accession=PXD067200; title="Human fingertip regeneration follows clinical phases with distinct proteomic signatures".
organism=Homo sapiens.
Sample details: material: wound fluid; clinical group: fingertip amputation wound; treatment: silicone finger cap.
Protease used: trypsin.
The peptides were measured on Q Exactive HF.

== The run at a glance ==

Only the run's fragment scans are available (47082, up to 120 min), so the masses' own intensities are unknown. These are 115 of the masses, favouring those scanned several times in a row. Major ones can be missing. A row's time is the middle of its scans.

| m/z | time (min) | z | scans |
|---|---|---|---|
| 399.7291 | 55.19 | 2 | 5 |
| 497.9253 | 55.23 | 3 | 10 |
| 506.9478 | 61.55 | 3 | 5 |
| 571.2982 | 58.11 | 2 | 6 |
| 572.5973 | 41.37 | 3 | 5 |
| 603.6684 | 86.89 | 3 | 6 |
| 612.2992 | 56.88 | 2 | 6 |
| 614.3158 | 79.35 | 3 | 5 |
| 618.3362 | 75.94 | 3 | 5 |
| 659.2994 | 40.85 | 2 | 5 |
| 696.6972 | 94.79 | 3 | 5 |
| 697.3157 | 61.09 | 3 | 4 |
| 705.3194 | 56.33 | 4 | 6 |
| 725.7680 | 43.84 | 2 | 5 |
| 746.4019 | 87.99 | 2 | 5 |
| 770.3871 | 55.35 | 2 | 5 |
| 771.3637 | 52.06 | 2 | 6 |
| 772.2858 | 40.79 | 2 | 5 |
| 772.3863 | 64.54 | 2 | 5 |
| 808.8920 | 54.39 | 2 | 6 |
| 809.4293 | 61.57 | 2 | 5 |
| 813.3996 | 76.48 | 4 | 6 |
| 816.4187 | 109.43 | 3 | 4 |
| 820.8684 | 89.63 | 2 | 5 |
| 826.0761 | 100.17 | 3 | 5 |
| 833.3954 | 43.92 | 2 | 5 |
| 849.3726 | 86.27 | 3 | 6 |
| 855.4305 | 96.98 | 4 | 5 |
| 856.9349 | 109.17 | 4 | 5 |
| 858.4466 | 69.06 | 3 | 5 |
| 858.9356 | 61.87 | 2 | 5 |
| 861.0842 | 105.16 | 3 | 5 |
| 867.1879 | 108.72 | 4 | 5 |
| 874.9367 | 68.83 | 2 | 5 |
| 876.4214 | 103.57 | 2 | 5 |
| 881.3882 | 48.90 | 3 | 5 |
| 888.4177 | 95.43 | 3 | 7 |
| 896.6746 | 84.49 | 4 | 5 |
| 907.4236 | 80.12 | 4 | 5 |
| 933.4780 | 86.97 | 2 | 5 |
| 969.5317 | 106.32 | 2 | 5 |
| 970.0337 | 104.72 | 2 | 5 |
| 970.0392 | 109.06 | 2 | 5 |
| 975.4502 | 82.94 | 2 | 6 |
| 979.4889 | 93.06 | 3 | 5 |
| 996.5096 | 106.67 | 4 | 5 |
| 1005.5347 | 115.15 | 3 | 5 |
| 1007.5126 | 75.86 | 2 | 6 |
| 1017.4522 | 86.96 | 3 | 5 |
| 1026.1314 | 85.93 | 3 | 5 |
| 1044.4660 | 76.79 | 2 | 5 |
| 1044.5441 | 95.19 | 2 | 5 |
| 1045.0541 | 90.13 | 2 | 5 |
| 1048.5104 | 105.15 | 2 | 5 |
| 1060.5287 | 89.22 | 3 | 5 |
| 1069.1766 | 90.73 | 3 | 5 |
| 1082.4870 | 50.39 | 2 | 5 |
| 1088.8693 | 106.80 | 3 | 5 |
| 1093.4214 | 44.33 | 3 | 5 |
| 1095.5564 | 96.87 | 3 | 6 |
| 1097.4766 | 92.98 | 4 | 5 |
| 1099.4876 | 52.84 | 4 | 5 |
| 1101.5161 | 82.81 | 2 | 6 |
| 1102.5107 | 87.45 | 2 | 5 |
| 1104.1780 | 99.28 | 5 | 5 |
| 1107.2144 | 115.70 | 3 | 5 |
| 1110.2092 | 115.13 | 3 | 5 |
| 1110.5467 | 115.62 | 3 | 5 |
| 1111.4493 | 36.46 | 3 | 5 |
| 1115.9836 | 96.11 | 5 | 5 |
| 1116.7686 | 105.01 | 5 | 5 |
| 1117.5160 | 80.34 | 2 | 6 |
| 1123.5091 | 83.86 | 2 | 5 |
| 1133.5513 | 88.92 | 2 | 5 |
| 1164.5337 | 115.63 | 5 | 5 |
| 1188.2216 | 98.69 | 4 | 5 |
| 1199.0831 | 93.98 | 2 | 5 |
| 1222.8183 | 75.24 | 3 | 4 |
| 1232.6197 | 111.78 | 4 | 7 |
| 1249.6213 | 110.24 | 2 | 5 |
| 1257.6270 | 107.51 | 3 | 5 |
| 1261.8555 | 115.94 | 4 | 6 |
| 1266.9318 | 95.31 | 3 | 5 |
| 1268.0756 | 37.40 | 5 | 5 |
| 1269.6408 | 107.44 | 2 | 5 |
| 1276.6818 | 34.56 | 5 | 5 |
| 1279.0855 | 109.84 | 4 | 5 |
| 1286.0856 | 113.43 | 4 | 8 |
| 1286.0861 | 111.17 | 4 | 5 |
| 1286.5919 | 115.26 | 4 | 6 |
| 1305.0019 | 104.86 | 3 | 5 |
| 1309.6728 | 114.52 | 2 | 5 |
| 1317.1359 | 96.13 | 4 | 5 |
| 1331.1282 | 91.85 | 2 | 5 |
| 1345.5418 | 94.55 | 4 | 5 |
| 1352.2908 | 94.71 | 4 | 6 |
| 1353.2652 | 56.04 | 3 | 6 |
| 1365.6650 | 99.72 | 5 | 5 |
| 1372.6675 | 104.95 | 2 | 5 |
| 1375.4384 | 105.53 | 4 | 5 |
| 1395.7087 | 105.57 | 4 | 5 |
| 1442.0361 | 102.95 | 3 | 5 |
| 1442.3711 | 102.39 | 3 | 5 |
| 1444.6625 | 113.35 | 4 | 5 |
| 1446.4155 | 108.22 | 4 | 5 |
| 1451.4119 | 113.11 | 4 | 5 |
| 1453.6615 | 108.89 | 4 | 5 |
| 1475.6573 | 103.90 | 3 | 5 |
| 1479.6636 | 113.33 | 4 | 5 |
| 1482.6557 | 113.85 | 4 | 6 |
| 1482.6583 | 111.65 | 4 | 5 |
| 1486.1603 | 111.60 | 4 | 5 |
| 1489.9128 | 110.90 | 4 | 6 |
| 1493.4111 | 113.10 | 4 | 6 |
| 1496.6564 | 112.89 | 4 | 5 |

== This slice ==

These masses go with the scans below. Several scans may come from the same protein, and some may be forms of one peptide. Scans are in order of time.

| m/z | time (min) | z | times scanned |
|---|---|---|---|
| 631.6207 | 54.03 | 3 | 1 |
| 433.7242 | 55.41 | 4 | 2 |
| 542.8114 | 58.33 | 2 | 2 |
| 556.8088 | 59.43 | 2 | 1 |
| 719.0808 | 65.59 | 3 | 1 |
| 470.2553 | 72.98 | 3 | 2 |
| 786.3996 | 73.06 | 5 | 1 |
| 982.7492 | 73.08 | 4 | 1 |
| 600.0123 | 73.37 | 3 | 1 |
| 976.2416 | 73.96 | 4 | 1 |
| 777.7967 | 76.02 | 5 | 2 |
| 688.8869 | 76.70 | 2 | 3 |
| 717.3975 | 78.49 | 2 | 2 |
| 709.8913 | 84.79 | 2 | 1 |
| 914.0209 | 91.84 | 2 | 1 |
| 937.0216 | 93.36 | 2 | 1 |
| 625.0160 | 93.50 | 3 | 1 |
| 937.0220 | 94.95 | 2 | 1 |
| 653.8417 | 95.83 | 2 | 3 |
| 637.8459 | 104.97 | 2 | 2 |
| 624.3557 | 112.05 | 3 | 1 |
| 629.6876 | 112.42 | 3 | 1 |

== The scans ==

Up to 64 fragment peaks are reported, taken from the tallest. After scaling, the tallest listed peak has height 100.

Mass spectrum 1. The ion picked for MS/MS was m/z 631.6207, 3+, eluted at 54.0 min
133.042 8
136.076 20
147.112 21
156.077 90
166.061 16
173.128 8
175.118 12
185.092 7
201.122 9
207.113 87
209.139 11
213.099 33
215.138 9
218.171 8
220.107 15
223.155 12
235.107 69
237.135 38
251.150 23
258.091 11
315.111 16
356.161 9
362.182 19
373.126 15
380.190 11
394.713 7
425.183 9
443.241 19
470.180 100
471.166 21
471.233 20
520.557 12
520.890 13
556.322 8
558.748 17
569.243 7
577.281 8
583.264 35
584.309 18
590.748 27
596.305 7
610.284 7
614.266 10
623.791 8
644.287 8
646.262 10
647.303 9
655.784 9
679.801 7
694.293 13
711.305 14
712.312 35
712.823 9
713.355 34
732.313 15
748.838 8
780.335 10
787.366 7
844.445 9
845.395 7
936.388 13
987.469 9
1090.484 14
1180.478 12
Fragment assignments:
y(1)+: 156.077
y(2)+: 213.099
y(3)+: 373.126
y(4)+: 470.180
y(5)+: 583.264
y(6)+: 712.312
y(7)++: 425.183
y(8)+: 936.388
y(10)+: 1180.478
y(10)++: 590.748
y(13)++: 780.335
y(13)+++: 520.557
b(2)+: 235.107
b(4)+: 471.233
b(5)+: 584.309
b(6)+: 713.355
b(11)++: 655.784
y(6)-H2O+: 694.293
y(10)-CH4SO++: 558.748
y(11)-H2O++: 646.262
a(2)+: 207.113
a(4)+: 443.241
a(5)+: 556.322
precursor-CH4SO+++: 610.284
internal VH-CO: 209.139
internal HL-CO: 223.155
internal VH: 237.135
internal HL: 251.150
internal PC(cam): 258.091
internal PC(cam)G: 315.111
internal HLE-H2O: 362.182
internal HLE: 380.190
internal PM(ox)SHEL: 711.305
imm(C(cam)): 133.042
y(13)+++ 13C: 520.890
Assignment: SFVHLEPM(ox)SHELPC(cam)GH (0.95)

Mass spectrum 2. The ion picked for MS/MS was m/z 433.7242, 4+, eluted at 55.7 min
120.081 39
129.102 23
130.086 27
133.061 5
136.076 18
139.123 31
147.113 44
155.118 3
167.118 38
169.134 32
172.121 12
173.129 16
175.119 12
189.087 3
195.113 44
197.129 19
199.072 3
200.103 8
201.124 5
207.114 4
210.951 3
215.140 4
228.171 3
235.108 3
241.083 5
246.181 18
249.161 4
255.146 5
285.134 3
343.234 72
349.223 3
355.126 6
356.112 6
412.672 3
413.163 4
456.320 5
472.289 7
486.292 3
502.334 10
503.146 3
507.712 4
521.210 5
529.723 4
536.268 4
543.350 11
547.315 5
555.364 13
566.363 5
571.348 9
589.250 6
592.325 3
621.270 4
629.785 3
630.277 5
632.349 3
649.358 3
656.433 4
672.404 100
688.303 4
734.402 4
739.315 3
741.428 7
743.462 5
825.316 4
Fragment assignments:
y(1)+: 147.113
y(2)+: 246.181
y(3)+: 343.234
y(3)++: 172.121
y(4)+: 456.320
y(5)+: 543.350
y(6)+: 656.433
y(7)+: 743.462
y(1)-H2O+: 129.102
y(1)-NH3+: 130.086
y(2)-H2O+: 228.171
b(2)-NH3+: 241.083
b(3)-H2O+: 355.126
b(3)-NH3+: 356.112
b(4)-NH3+: 503.146
b(7)-NH3+: 825.316
b(7)-H2O++: 412.672
b(7)-NH3++: 413.163
b(9)-H2O++: 529.723
b(11)-H2O++: 629.785
b(11)-NH3++: 630.277
imm(F): 120.081
Assignment: QEDM(ox)KGHFSISIPVK (0.99)

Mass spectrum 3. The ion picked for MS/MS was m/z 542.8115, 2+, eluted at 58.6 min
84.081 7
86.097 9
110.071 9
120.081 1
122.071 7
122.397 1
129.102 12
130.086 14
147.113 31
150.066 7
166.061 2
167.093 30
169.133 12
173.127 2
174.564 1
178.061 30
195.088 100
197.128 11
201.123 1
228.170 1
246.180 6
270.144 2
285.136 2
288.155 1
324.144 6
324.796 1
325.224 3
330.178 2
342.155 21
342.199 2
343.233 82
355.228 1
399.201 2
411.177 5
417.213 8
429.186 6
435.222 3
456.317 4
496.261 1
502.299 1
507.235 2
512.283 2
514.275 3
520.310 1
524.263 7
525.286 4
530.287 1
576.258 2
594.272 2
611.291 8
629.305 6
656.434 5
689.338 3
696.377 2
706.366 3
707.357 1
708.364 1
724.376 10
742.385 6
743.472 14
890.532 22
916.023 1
Against scan 2, the neutral mass is about 647.26 Da lighter. The peaks in common include scan 2's y(1)+, y(2)+, y(3)+, y(4)+, y(6)+ and y(7)+.
Fragment assignments:
y(1)+: 147.113
y(2)+: 246.180
y(3)+: 343.233
y(4)+: 456.317
y(6)+: 656.434
y(7)+: 743.472
y(8)+: 890.532
b(2)+: 195.088
b(3)+: 342.155
b(4)+: 429.186
b(6)+: 629.305
b(7)+: 742.385
y(1)-H2O+: 129.102
y(1)-NH3+: 130.086
y(2)-H2O+: 228.170
y(3)-H2O+: 325.224
b(3)-H2O+: 324.144
b(4)-H2O+: 411.177
b(5)-H2O+: 524.263
b(6)-H2O+: 611.291
b(7)-H2O+: 724.376
a(2)+: 167.093
internal PV-CO: 169.133
internal SI-CO: 173.127
internal PV: 197.128
internal SI: 201.123
internal SIS-H2O: 270.144
internal HF: 285.136
internal SIS: 288.155
internal FSIS: 435.222
imm(K-NH3): 84.081
imm(L/I): 86.097
imm(H): 110.071
imm(F): 120.081
Assignment: GHFSISIPVK (0.99)

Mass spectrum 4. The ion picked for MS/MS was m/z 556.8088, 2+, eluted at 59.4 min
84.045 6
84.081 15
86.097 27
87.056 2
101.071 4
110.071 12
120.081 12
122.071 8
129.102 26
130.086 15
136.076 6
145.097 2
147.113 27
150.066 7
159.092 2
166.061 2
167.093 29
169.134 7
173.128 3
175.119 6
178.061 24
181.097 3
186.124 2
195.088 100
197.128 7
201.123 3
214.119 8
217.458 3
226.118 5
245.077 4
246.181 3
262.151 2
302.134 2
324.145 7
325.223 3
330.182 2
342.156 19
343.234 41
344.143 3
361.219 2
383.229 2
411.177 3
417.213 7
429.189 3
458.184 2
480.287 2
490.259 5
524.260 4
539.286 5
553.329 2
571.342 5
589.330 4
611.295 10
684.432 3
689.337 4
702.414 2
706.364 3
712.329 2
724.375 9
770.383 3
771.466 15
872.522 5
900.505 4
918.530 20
Against scan 3, the neutral mass is about 27.99 Da heavier. The peaks in common include scan 3's b(2)+, b(3)+, b(4)+, y(1)+, y(2)+ and y(3)+. Shifted by that mass: that scan's b(7)+ to 770.383, y(6)+ to 684.432, y(7)+ to 771.466, y(8)+ to 918.530.
Fragment assignments:
y(1)+: 147.113
y(2)+: 246.181
y(3)+: 343.234
y(5)+: 571.342
y(6)+: 684.432
y(7)+: 771.466
y(8)+: 918.530
b(2)+: 195.088
b(3)+: 342.156
b(4)+: 429.189
b(7)+: 770.383
y(1)-H2O+: 129.102
y(1)-NH3+: 130.086
y(3)-H2O+: 325.223
y(5)-H2O+: 553.329
b(3)-H2O+: 324.145
b(4)-H2O+: 411.177
b(5)-H2O+: 524.260
a(2)+: 167.093
internal PV-CO: 169.134
internal SI-CO: 173.128
internal PV: 197.128
internal SI: 201.123
imm(K-NH3): 84.081
imm(L/I): 86.097
imm(H): 110.071
imm(F): 120.081
Assignment: GHFSIS(fo)IPVK (0.70)

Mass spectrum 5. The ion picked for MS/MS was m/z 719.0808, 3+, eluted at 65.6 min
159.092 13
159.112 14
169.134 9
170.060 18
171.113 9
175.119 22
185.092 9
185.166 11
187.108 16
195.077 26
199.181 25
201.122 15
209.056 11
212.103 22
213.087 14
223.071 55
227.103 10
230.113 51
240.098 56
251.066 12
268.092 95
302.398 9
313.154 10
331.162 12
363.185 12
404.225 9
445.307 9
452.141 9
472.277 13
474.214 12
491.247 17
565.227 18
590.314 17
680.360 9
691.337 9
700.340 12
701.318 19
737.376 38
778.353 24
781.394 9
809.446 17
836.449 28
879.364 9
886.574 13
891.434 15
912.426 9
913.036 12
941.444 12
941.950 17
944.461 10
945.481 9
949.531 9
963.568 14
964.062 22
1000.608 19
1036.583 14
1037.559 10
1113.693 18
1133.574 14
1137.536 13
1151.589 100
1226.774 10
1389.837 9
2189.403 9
Fragment assignments:
y(4)+: 445.307
y(9)+: 886.574
y(10)+: 1000.608
y(11)+: 1113.693
y(12)+: 1226.774
y(13)+: 1389.837
y(17)++: 913.036
y(18)++: 963.568
b(2)+: 230.113
b(3)+: 331.162
b(2)-H2O+: 212.103
b(2)-NH3+: 213.087
b(3)-H2O+: 313.154
b(8)-NH3+: 912.426
y(18)++ 13C: 964.062
Assignment: TQTVQAHYILNGGTLLGLKK (0.90)

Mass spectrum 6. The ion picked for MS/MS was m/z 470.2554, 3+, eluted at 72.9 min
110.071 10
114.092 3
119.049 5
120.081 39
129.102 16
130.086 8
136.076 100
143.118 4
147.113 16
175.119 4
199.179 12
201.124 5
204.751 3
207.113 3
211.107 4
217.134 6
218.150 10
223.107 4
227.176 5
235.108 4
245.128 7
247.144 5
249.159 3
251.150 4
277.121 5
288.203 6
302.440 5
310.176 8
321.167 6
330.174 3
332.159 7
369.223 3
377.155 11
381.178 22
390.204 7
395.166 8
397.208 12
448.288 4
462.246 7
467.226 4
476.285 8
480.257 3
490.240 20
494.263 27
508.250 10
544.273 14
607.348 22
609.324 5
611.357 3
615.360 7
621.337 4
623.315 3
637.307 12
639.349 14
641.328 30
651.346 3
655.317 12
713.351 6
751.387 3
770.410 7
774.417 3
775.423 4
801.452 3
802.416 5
Fragment assignments:
y(1)+: 147.113
y(2)+: 218.150
y(3)+: 381.178
y(4)+: 494.263
y(5)+: 607.348
y(6)+: 770.410
b(4)+: 476.285
b(5)+: 639.349
b(6)+: 802.416
y(1)-H2O+: 129.102
y(1)-NH3+: 130.086
y(2)-NH3+: 201.124
b(5)-H2O+: 621.337
b(10)-NH3++: 623.315
a(4)+: 448.288
a(5)+: 611.357
a(6)+: 774.417
internal LI-CO: 199.179
internal SF-CO: 207.113
internal LI: 227.176
internal SF: 235.108
internal IM(diox): 277.121
internal LIM(diox): 390.204
imm(F): 120.081
imm(Y): 136.076
Assignment: KLSFYYLIM(diox)AK (0.90)

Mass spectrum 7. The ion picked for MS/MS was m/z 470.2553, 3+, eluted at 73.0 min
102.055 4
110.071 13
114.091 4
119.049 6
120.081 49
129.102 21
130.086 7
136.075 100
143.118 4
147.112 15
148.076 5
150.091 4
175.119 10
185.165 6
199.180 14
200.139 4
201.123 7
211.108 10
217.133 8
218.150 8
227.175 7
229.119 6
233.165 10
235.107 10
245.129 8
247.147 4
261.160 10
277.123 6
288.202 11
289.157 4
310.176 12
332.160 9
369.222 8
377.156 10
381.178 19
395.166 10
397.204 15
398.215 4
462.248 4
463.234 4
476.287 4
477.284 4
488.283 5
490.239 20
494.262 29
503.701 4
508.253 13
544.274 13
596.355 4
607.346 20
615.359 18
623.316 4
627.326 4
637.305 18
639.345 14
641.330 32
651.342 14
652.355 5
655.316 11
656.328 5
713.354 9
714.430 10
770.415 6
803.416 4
The same precursor as scan 6 and at about the same time. Shared peaks include scan 6's b(4)+, b(5)+, y(1)+, y(2)+, y(3)+, y(4)+, y(5)+ and y(6)+.
Fragment assignments:
y(1)+: 147.112
y(2)+: 218.150
y(3)+: 381.178
y(4)+: 494.262
y(5)+: 607.346
y(6)+: 770.415
b(4)+: 476.287
b(5)+: 639.345
y(1)-H2O+: 129.102
y(1)-NH3+: 130.086
y(2)-H2O+: 200.139
y(2)-NH3+: 201.123
b(10)-NH3++: 623.316
imm(F): 120.081
imm(Y): 136.075
Assignment: KLSFYYLIM(diox)AK (0.90)

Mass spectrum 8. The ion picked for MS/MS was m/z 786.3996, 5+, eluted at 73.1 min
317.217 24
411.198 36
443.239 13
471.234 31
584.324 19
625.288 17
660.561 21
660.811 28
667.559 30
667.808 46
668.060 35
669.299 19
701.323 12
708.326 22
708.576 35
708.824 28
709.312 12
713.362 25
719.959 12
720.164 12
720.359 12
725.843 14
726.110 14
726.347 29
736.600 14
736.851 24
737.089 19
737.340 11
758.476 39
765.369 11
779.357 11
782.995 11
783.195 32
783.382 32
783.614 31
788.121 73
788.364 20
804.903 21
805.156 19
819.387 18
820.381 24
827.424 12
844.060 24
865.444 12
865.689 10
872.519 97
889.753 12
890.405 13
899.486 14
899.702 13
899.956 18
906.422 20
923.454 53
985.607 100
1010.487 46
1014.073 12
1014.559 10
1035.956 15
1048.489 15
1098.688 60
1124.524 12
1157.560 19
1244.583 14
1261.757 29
Fragment assignments: none made
Assignment: not identified

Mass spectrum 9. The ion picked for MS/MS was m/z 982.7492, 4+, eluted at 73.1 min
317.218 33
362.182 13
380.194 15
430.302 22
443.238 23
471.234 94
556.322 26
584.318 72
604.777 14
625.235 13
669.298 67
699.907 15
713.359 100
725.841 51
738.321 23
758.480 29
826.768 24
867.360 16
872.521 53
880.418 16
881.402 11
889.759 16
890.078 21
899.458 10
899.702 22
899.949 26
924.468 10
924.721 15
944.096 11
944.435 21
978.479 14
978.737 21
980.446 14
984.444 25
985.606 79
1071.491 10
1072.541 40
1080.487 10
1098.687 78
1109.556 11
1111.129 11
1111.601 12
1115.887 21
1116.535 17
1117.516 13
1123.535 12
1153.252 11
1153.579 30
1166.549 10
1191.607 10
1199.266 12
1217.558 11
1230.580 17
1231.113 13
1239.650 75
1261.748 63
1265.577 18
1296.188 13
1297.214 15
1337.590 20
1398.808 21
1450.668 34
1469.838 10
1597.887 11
Fragment assignments: none made
Assignment: unknown

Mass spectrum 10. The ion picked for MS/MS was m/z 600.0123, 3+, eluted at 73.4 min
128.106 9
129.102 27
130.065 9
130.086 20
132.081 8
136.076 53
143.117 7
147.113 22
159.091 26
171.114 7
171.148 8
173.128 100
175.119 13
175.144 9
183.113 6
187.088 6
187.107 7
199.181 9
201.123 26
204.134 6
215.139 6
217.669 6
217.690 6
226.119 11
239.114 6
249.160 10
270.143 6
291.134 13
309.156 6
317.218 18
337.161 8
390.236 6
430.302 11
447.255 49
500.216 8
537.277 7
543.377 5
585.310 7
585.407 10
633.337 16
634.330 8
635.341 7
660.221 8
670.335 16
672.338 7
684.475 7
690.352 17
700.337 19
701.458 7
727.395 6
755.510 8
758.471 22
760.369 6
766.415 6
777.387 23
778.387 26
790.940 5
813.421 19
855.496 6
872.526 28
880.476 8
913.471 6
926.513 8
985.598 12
Fragment assignments:
y(1)+: 147.113
y(3)+: 317.218
y(4)+: 430.302
y(5)+: 543.377
y(7)+: 701.458
y(8)+: 758.471
y(9)+: 872.526
y(10)+: 985.598
b(2)+: 201.123
b(5)+: 537.277
b(6)+: 700.337
b(7)+: 813.421
b(8)+: 926.513
y(1)-H2O+: 129.102
y(1)-NH3+: 130.086
y(9)-NH3+: 855.496
y(15)-NH3++: 790.940
b(2)-H2O+: 183.113
a(2)+: 173.128
internal LG-CO: 143.117
internal LG: 171.114
internal TL: 215.139
internal QAH: 337.161
internal YIL: 390.236
imm(Y): 136.076
Assignment: TVQAHYILNGGTLLGLK (0.99)

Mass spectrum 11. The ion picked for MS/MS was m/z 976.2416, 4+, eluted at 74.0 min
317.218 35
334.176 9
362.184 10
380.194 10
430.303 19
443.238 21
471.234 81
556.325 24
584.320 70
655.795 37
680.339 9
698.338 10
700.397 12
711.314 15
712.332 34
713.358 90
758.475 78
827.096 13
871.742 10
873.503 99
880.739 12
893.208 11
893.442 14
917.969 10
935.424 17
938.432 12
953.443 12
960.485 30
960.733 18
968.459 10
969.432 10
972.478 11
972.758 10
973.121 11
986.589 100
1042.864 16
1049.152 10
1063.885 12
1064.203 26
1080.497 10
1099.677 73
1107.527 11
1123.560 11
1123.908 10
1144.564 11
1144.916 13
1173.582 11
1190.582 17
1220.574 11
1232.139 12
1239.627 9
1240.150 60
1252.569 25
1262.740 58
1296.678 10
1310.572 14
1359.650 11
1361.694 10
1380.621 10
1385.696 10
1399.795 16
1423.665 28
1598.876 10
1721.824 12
Against scan 1, this peptide measures about 2009.10 Da heavier. The peaks in common include scan 1's b(4)+, b(5)+, b(6)+ and b(11)++.
Fragment assignments:
y(3)+: 317.218
y(4)+: 430.303
y(8)+: 758.475
y(9)+: 873.503
y(10)+: 986.589
y(11)+: 1099.677
y(12)+: 1262.740
y(13)+: 1399.795
y(13)++: 700.397
y(15)+: 1598.876
y(23)++: 1240.150
y(23)+++: 827.096
y(24)++: 1296.678
y(29)+++: 1063.885
y(31)+++: 1144.564
b(3)+: 334.176
b(4)+: 471.234
b(5)+: 584.320
b(6)+: 713.358
b(11)+: 1310.572
b(11)++: 655.795
b(12)+: 1423.665
b(12)++: 712.332
b(23)+++: 880.739
a(4)+: 443.238
a(5)+: 556.325
internal HLE-H2O: 362.184
internal HLE: 380.194
internal PM(ox)SHEL: 711.314
Assignment: SFVHLEPM(ox)SHELPC(cam)GHTQTVQAHYILN(deam)GGTLLGLK (0.80)

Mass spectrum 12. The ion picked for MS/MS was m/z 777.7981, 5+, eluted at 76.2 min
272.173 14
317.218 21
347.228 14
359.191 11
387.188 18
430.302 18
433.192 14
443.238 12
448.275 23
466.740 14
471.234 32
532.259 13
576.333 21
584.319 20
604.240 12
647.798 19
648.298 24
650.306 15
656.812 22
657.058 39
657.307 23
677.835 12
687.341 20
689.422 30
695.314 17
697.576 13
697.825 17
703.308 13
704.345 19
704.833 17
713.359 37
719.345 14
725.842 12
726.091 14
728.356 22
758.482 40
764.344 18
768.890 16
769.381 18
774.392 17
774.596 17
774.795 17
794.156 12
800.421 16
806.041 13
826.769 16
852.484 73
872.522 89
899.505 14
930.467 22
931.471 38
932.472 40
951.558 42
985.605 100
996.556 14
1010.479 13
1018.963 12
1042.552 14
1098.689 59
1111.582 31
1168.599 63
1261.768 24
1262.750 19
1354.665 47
Against scan 10, the neutral mass is about 2086.94 Da heavier. The peaks in common include scan 10's y(3)+, y(4)+, y(8)+, y(9)+ and y(10)+.
Fragment assignments:
y(3)+: 317.218
y(4)+: 430.302
y(8)+: 758.482
y(9)+: 872.522
y(10)+: 985.605
y(11)+: 1098.689
y(23)+++: 826.769
b(4)+: 471.234
b(5)+: 584.319
b(6)+: 713.359
b(11)++: 647.798
b(12)++: 704.345
b(21)+++: 806.041
b(9)-H2O+: 1010.479
a(4)+: 443.238
precursor-NH3^5: 774.392
internal PMSHEL: 695.314
b(11)++ 13C: 648.298
precursor-NH3^5 13C: 774.596
precursor-NH3^5 13C2: 774.795
Assignment: SFVHLEPMSHELPC(cam)GHTQTVQAHYILNGGTLLGLK (0.90)

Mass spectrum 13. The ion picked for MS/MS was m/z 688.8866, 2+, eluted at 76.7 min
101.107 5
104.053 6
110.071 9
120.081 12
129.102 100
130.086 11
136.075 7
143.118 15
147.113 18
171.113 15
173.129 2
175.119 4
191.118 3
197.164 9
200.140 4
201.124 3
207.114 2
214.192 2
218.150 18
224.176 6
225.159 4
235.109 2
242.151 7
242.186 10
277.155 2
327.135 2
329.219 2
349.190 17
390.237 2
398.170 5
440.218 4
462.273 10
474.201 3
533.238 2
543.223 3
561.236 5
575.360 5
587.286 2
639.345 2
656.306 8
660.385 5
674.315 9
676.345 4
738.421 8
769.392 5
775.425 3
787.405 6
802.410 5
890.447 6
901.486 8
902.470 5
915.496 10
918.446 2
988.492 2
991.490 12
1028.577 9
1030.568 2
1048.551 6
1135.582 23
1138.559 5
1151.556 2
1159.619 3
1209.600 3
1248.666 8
Compared with scan 7, this peptide measures about 31.99 Da lighter. Recurring here: that scan's b(5)+, y(1)+ and y(2)+. Moved by the same mass: that scan's y(3)+ to 349.190, y(4)+ to 462.273, y(5)+ to 575.360, y(6)+ to 738.421.
Fragment assignments:
y(1)+: 147.113
y(2)+: 218.150
y(3)+: 349.190
y(4)+: 462.273
y(5)+: 575.360
y(6)+: 738.421
y(7)+: 901.486
y(8)+: 1048.551
y(9)+: 1135.582
y(10)+: 1248.666
b(2)+: 242.186
b(3)+: 329.219
b(5)+: 639.345
b(6)+: 802.410
b(7)+: 915.496
b(8)+: 1028.577
b(9)+: 1159.619
y(1)-H2O+: 129.102
y(1)-NH3+: 130.086
y(2)-H2O+: 200.140
y(2)-NH3+: 201.124
b(2)-H2O+: 224.176
b(2)-NH3+: 225.159
a(1)+: 101.107
a(2)+: 214.192
internal SF-CO: 207.114
internal SF: 235.109
internal YL: 277.155
internal YY: 327.135
internal YLI: 390.237
internal SFY: 398.170
internal YYL: 440.218
internal FYY: 474.201
internal SFYY: 561.236
internal FYYL: 587.286
imm(M): 104.053
imm(F): 120.081
imm(Y): 136.075
Assignment: KLSFYYLIMAK (0.99)

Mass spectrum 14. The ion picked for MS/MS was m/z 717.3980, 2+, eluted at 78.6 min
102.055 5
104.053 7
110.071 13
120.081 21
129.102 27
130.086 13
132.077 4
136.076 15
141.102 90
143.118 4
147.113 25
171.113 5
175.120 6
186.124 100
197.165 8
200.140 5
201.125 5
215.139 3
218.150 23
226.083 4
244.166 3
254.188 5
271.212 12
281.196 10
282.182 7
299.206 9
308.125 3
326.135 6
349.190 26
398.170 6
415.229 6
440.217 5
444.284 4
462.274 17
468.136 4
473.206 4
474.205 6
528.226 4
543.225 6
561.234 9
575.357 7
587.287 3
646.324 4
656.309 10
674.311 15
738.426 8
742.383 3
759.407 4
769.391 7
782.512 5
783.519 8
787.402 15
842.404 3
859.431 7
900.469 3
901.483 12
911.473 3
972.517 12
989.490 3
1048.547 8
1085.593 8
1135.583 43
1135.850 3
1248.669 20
Fragment assignments:
y(1)+: 147.113
y(2)+: 218.150
y(3)+: 349.190
y(4)+: 462.274
y(5)+: 575.357
y(6)+: 738.426
y(7)+: 901.483
y(8)+: 1048.547
y(9)+: 1135.583
y(10)+: 1248.669
b(2)+: 299.206
b(6)+: 859.431
b(7)+: 972.517
b(8)+: 1085.593
y(1)-H2O+: 129.102
y(1)-NH3+: 130.086
y(2)-H2O+: 200.140
y(2)-NH3+: 201.125
b(2)-H2O+: 281.196
b(2)-NH3+: 282.182
b(6)-NH3+: 842.404
a(2)+: 271.212
internal SFY: 398.170
internal YYL: 440.217
internal FYY: 474.205
internal SFYY: 561.234
internal FYYL: 587.287
imm(M): 104.053
imm(F): 120.081
imm(Y): 136.076
Assignment: K(cam)LSFYYLIMAK (0.50) or (cam)-KLSFYYLIMAK (0.40)

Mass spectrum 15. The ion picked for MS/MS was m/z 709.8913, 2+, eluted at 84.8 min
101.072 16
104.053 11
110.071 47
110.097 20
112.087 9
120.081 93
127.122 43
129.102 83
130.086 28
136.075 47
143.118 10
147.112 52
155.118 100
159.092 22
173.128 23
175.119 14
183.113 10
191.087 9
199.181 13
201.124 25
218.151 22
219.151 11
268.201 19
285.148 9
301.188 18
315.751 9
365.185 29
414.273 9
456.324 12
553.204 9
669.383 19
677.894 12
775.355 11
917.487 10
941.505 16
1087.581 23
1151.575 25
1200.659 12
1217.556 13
Fragment assignments:
y(1)+: 147.112
y(2)+: 218.151
y(3)+: 365.185
y(7)+: 917.487
y(9)+: 1151.575
b(1)+: 155.118
b(2)+: 268.201
b(7)+: 941.505
y(1)-H2O+: 129.102
y(1)-NH3+: 130.086
y(2)-NH3+: 201.124
y(3)-CH4SO+: 301.188
y(4)-CH4SO+: 414.273
y(9)-CH4SO+: 1087.581
y(10)-CH4SO+: 1200.659
a(1)+: 127.122
precursor-CH4SO++: 677.894
imm(M): 104.053
imm(F): 120.081
imm(Y): 136.075
Assignment: (+26)-KLSFYYLIM(ox)AK (0.85)

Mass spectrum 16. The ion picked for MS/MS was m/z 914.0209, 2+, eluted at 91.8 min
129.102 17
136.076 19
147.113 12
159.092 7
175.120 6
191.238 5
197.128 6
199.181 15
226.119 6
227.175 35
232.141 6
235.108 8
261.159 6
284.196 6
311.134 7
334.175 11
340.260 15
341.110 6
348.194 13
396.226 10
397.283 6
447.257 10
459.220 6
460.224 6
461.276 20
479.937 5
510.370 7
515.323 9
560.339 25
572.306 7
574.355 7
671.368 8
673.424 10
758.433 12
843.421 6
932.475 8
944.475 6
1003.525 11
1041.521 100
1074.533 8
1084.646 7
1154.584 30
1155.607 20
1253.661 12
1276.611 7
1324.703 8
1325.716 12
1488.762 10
Fragment assignments:
y(1)+: 147.113
y(5)+: 459.220
y(6)+: 572.306
y(7)+: 671.368
y(9)+: 843.421
y(10)+: 944.475
y(11)+: 1041.521
y(12)+: 1154.584
y(13)+: 1253.661
y(14)+: 1324.703
b(2)+: 227.175
b(3)+: 340.260
b(5)+: 574.355
b(6)+: 673.424
y(1)-H2O+: 129.102
a(2)+: 199.181
internal YA: 235.108
internal AVL: 284.196
internal YAV: 334.175
internal IYA: 348.194
internal IYAV: 447.257
internal LIYA: 461.276
imm(Y): 136.076
y(14)+ 13C: 1325.716
Assignment: LLIYAVLPTGDVIGD(-h2o)SAK (0.60) or LLIYAVLPTGDVIGDS(-h2o)AK (0.25)

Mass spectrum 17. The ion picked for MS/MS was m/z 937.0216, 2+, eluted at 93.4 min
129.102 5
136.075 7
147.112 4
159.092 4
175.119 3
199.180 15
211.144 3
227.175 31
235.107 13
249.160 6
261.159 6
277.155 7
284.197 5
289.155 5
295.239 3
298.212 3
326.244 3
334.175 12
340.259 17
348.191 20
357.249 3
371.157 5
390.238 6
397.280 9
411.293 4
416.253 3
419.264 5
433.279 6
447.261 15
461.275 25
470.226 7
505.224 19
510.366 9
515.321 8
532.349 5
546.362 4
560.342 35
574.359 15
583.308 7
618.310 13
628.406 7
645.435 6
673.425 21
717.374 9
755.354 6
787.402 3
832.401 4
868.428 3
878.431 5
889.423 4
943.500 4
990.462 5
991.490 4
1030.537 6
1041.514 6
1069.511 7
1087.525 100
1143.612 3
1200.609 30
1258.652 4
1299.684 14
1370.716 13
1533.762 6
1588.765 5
Fragment assignments:
y(1)+: 147.112
y(5)+: 505.224
y(6)+: 618.310
y(7)+: 717.374
y(8)+: 832.401
y(9)+: 889.423
y(10)+: 990.462
y(11)+: 1087.525
y(12)+: 1200.609
y(13)+: 1299.684
y(14)+: 1370.716
y(15)+: 1533.762
b(2)+: 227.175
b(3)+: 340.259
b(5)+: 574.359
b(6)+: 673.425
y(1)-H2O+: 129.102
y(11)-H2O+: 1069.511
a(2)+: 199.180
a(5)+: 546.362
a(6)+: 645.435
internal LP: 211.144
internal YA: 235.107
internal IY-CO: 249.160
internal IY: 277.155
internal AVL: 284.197
internal YAV: 334.175
internal IYA: 348.191
internal PTGD: 371.157
internal LIY: 390.238
internal IYAV: 447.261
internal LIYA: 461.275
internal PTGDV: 470.226
internal PTGDVI: 583.308
imm(Y): 136.075
Assignment: LLIYAVLPTGDVIGDS(fo)AK (0.85)

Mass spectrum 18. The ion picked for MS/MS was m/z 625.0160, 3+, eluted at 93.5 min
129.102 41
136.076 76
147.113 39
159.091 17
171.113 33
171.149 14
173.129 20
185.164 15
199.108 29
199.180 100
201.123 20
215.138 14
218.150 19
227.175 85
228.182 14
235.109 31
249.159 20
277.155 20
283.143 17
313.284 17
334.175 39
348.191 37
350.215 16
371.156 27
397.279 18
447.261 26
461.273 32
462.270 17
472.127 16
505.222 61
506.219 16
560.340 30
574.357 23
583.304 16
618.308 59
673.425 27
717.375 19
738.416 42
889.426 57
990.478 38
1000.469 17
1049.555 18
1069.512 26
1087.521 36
Same neutral mass as scan 17, in a different charge state and at about the same time. Shared peaks include that scan's b(6)+, y(1)+, y(5)+, y(6)+, y(7)+, y(9)+, y(10)+ and y(11)+.
Fragment assignments:
y(1)+: 147.113
y(2)+: 218.150
y(5)+: 505.222
y(6)+: 618.308
y(7)+: 717.375
y(9)+: 889.426
y(10)+: 990.478
y(11)+: 1087.521
b(2)+: 227.175
b(5)+: 574.357
b(6)+: 673.425
y(1)-H2O+: 129.102
y(2)-NH3+: 201.123
y(11)-H2O+: 1069.512
a(2)+: 199.180
internal AV: 171.113
internal PT: 199.108
internal YA: 235.109
internal IY-CO: 249.159
internal IY: 277.155
internal YAV: 334.175
internal IYA: 348.191
internal PTGD: 371.156
internal IYAV: 447.261
internal LIYA: 461.273
internal PTGDVI: 583.304
imm(Y): 136.076
Assignment: LLIYAVLPTGDVIGDS(fo)AK (0.85)

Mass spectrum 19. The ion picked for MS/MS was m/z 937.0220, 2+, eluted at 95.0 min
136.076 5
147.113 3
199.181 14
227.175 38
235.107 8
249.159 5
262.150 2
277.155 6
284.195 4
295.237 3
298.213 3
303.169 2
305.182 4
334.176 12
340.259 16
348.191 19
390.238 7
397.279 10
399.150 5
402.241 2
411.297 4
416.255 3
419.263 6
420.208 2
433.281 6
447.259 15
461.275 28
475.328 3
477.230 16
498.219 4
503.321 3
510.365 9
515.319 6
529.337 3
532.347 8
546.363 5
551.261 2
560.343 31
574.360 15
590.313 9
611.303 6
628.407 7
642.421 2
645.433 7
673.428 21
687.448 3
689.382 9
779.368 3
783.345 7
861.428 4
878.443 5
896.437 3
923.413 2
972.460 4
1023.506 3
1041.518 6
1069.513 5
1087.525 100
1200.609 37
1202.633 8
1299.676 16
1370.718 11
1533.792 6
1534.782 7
Same precursor as scan 17, but 2 min later. A modification may sit on another residue here, which would move the fragments between the two sites. Shared peaks include scan 17's b(3)+, b(5)+, b(6)+, y(1)+, y(11)+, y(12)+, y(13)+ and y(14)+.
Fragment assignments:
y(1)+: 147.113
y(3)+: 305.182
y(4)+: 420.208
y(5)+: 477.230
y(6)+: 590.313
y(7)+: 689.382
y(9)+: 861.428
y(11)+: 1087.525
y(12)+: 1200.609
y(13)+: 1299.676
y(14)+: 1370.718
b(2)+: 227.175
b(3)+: 340.259
b(4)+: 503.321
b(5)+: 574.360
b(6)+: 673.428
y(10)-H2O+: 972.460
y(11)-H2O+: 1069.513
a(2)+: 199.181
a(4)+: 475.328
a(5)+: 546.363
a(6)+: 645.433
internal YA: 235.107
internal IY-CO: 249.159
internal IY: 277.155
internal AVL: 284.195
internal YAV: 334.176
internal IYA: 348.191
internal LIY: 390.238
internal PT(fo)GD: 399.150
internal IYAV: 447.259
internal LIYA: 461.275
internal PT(fo)GDV: 498.219
internal PT(fo)GDVI: 611.303
imm(Y): 136.076
Assignment: LLIYAVLPT(fo)GDVIGDSAK (0.90)

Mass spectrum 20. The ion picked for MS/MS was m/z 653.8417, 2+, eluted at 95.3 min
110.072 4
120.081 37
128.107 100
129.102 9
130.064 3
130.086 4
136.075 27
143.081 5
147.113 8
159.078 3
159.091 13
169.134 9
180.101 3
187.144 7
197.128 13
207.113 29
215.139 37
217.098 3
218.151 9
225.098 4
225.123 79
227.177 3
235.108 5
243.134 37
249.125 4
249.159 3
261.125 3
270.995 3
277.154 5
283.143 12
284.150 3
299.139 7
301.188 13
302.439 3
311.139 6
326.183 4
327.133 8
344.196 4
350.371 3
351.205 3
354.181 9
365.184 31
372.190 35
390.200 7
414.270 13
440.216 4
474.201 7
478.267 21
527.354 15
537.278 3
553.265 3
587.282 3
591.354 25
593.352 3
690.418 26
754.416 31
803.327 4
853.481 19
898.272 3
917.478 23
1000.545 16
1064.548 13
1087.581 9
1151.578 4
Against scan 15, the neutral mass is about 112.10 Da lighter. Recurring here: scan 15's y(1)+, y(2)+, y(3)+, y(7)+ and y(9)+.
Fragment assignments:
y(1)+: 147.113
y(2)+: 218.151
y(3)+: 365.184
y(4)+: 478.267
y(5)+: 591.354
y(6)+: 754.416
y(7)+: 917.478
y(8)+: 1064.548
y(9)+: 1151.578
b(2)+: 243.134
b(3)+: 390.200
b(4)+: 553.265
y(1)-H2O+: 129.102
y(1)-NH3+: 130.086
y(3)-CH4SO+: 301.188
y(4)-CH4SO+: 414.270
y(5)-CH4SO+: 527.354
y(6)-CH4SO+: 690.418
y(7)-CH4SO+: 853.481
y(8)-CH4SO+: 1000.545
y(9)-CH4SO+: 1087.581
b(2)-H2O+: 225.123
b(3)-H2O+: 372.190
a(1)+: 128.107
a(2)+: 215.139
internal SF-CO: 207.113
internal SF-H2O: 217.098
internal LI: 227.177
internal SF: 235.108
internal YL-CO: 249.159
internal IM(ox): 261.125
internal YL: 277.154
internal FY-CO: 283.143
internal YY-CO: 299.139
internal FY: 311.139
internal YY: 327.133
internal YYL: 440.216
internal FYY: 474.201
internal YLIM(ox): 537.278
internal FYYL: 587.282
imm(F): 120.081
imm(Y): 136.075
Assignment: (ac)-LSFYYLIM(ox)AK (0.85)

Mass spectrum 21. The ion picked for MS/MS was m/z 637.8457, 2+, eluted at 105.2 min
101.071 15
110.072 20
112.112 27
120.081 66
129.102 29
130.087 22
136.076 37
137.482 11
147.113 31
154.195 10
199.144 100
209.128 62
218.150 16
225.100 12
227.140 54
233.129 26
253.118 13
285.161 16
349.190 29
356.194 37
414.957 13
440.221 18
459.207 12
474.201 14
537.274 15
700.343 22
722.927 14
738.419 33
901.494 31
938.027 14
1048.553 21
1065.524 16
Against scan 13, this peptide measures about 102.08 Da lighter. Shared peaks include scan 13's y(1)+, y(2)+, y(3)+, y(6)+, y(7)+ and y(8)+. Shifted by that mass: that scan's b(3)+ to 227.140 (b(2)+ here), b(5)+ to 537.274 (b(4)+ here), b(6)+ to 700.343 (b(5)+ here).
Fragment assignments:
y(1)+: 147.113
y(2)+: 218.150
y(3)+: 349.190
y(6)+: 738.419
y(7)+: 901.494
y(8)+: 1048.553
b(2)+: 227.140
b(4)+: 537.274
b(5)+: 700.343
y(1)-H2O+: 129.102
y(1)-NH3+: 130.087
b(2)-H2O+: 209.128
b(3)-H2O+: 356.194
a(1)+: 112.112
a(2)+: 199.144
internal YYL: 440.221
internal FYY: 474.201
imm(F): 120.081
imm(Y): 136.076
Assignment: (+26)-LSFYYLIMAK (0.90)

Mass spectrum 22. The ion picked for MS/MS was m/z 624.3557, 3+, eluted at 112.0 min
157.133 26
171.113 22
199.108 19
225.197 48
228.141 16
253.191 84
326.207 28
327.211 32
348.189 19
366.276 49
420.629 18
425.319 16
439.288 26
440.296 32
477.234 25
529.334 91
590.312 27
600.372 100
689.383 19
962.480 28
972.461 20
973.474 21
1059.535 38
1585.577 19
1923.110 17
Against scan 19, this peptide measures about 1.98 Da lighter. Shared peaks include that scan's y(5)+, y(6)+ and y(7)+.
Fragment assignments:
y(5)+: 477.234
y(6)+: 590.312
y(7)+: 689.383
y(10)+: 962.480
y(11)+: 1059.535
b(2)+: 253.191
b(3)+: 366.276
b(4)+: 529.334
b(5)+: 600.372
a(2)+: 225.197
internal AV: 171.113
internal PT: 199.108
Assignment: (+26)-LLIYAVLPTGDVIGDSAK (0.90)

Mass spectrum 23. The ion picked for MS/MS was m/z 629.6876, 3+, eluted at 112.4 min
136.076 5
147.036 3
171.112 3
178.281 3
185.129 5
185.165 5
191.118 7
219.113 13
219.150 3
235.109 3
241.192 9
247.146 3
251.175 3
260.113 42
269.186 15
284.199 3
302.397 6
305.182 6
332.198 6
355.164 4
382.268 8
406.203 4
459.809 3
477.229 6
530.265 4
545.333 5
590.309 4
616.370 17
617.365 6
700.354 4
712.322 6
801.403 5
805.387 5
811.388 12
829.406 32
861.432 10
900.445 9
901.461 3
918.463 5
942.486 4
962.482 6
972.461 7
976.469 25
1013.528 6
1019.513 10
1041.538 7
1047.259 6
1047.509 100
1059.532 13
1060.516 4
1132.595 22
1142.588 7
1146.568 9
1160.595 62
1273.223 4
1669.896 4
Relative to scan 19, this peptide measures about 14.01 Da heavier. Recurring here: scan 19's y(3)+, y(5)+, y(6)+ and y(9)+.
Fragment assignments:
y(3)+: 305.182
y(5)+: 477.229
y(6)+: 590.309
y(9)+: 861.432
y(10)+: 962.482
y(11)+: 1059.532
y(11)++: 530.265
b(2)+: 269.186
b(3)+: 382.268
b(4)+: 545.333
b(5)+: 616.370
b(16)+: 1669.896
b(2)-H2O+: 251.175
a(2)+: 241.192
internal AVL: 284.199
imm(Y): 136.076
Assignment: (ac)-LLIYAVLPTGDVIGDSAK (0.85)

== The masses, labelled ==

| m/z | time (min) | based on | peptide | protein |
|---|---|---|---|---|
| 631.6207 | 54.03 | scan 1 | SFVHLEPM(ox)SHELPC(cam)GH | A2M |
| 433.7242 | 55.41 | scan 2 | QEDM(ox)KGHFSISIPVK | A2M |
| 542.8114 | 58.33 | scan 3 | GHFSISIPVK | A2M |
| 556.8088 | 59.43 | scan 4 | GHFSIS(fo)IPVK (uncertain) | A2M, if the peptide is right |
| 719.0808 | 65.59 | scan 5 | TQTVQAHYILNGGTLLGLKK | A2M |
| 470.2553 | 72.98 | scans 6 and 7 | KLSFYYLIM(diox)AK | A2M |
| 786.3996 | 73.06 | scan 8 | not assigned | - |
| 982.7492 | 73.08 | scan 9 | not assigned | - |
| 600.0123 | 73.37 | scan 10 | TVQAHYILNGGTLLGLK | A2M |
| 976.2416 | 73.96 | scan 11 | SFVHLEPM(ox)SHELPC(cam)GHTQTVQAHYILN(deam)GGTLLGLK (uncertain) | A2M, if the peptide is right |
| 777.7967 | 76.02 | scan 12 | SFVHLEPMSHELPC(cam)GHTQTVQAHYILNGGTLLGLK | A2M |
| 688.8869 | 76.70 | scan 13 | KLSFYYLIMAK | A2M |
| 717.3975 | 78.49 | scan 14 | K(cam)LSFYYLIMAK (site uncertain) | A2M |
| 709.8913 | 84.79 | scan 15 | (+26)-KLSFYYLIM(ox)AK | A2M |
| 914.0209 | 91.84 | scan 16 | LLIYAVLPTGDVIGD(-h2o)SAK (site uncertain) | A2M |
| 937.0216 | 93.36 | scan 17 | LLIYAVLPTGDVIGDS(fo)AK | A2M |
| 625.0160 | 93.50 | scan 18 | LLIYAVLPTGDVIGDS(fo)AK | A2M |
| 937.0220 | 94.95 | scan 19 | LLIYAVLPT(fo)GDVIGDSAK | A2M |
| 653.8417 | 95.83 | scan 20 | (ac)-LSFYYLIM(ox)AK | A2M |
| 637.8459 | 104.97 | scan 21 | (+26)-LSFYYLIMAK | A2M |
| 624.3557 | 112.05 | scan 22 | (+26)-LLIYAVLPTGDVIGDSAK | A2M |
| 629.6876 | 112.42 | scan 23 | (ac)-LLIYAVLPTGDVIGDSAK | A2M |

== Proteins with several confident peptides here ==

- Scans 1, 2, 3, 5, 6, 7, 10, 12, 13, 14, 15, 16, 17, 18, 19, 20, 21, 22 and 23: 9 peptides of Alpha-2-macroglobulin (A2M, P01023). These scans cover residues 457-502, 517-531 and 540-557 of its 1474 residues. Scans 4 and 11 may belong here too.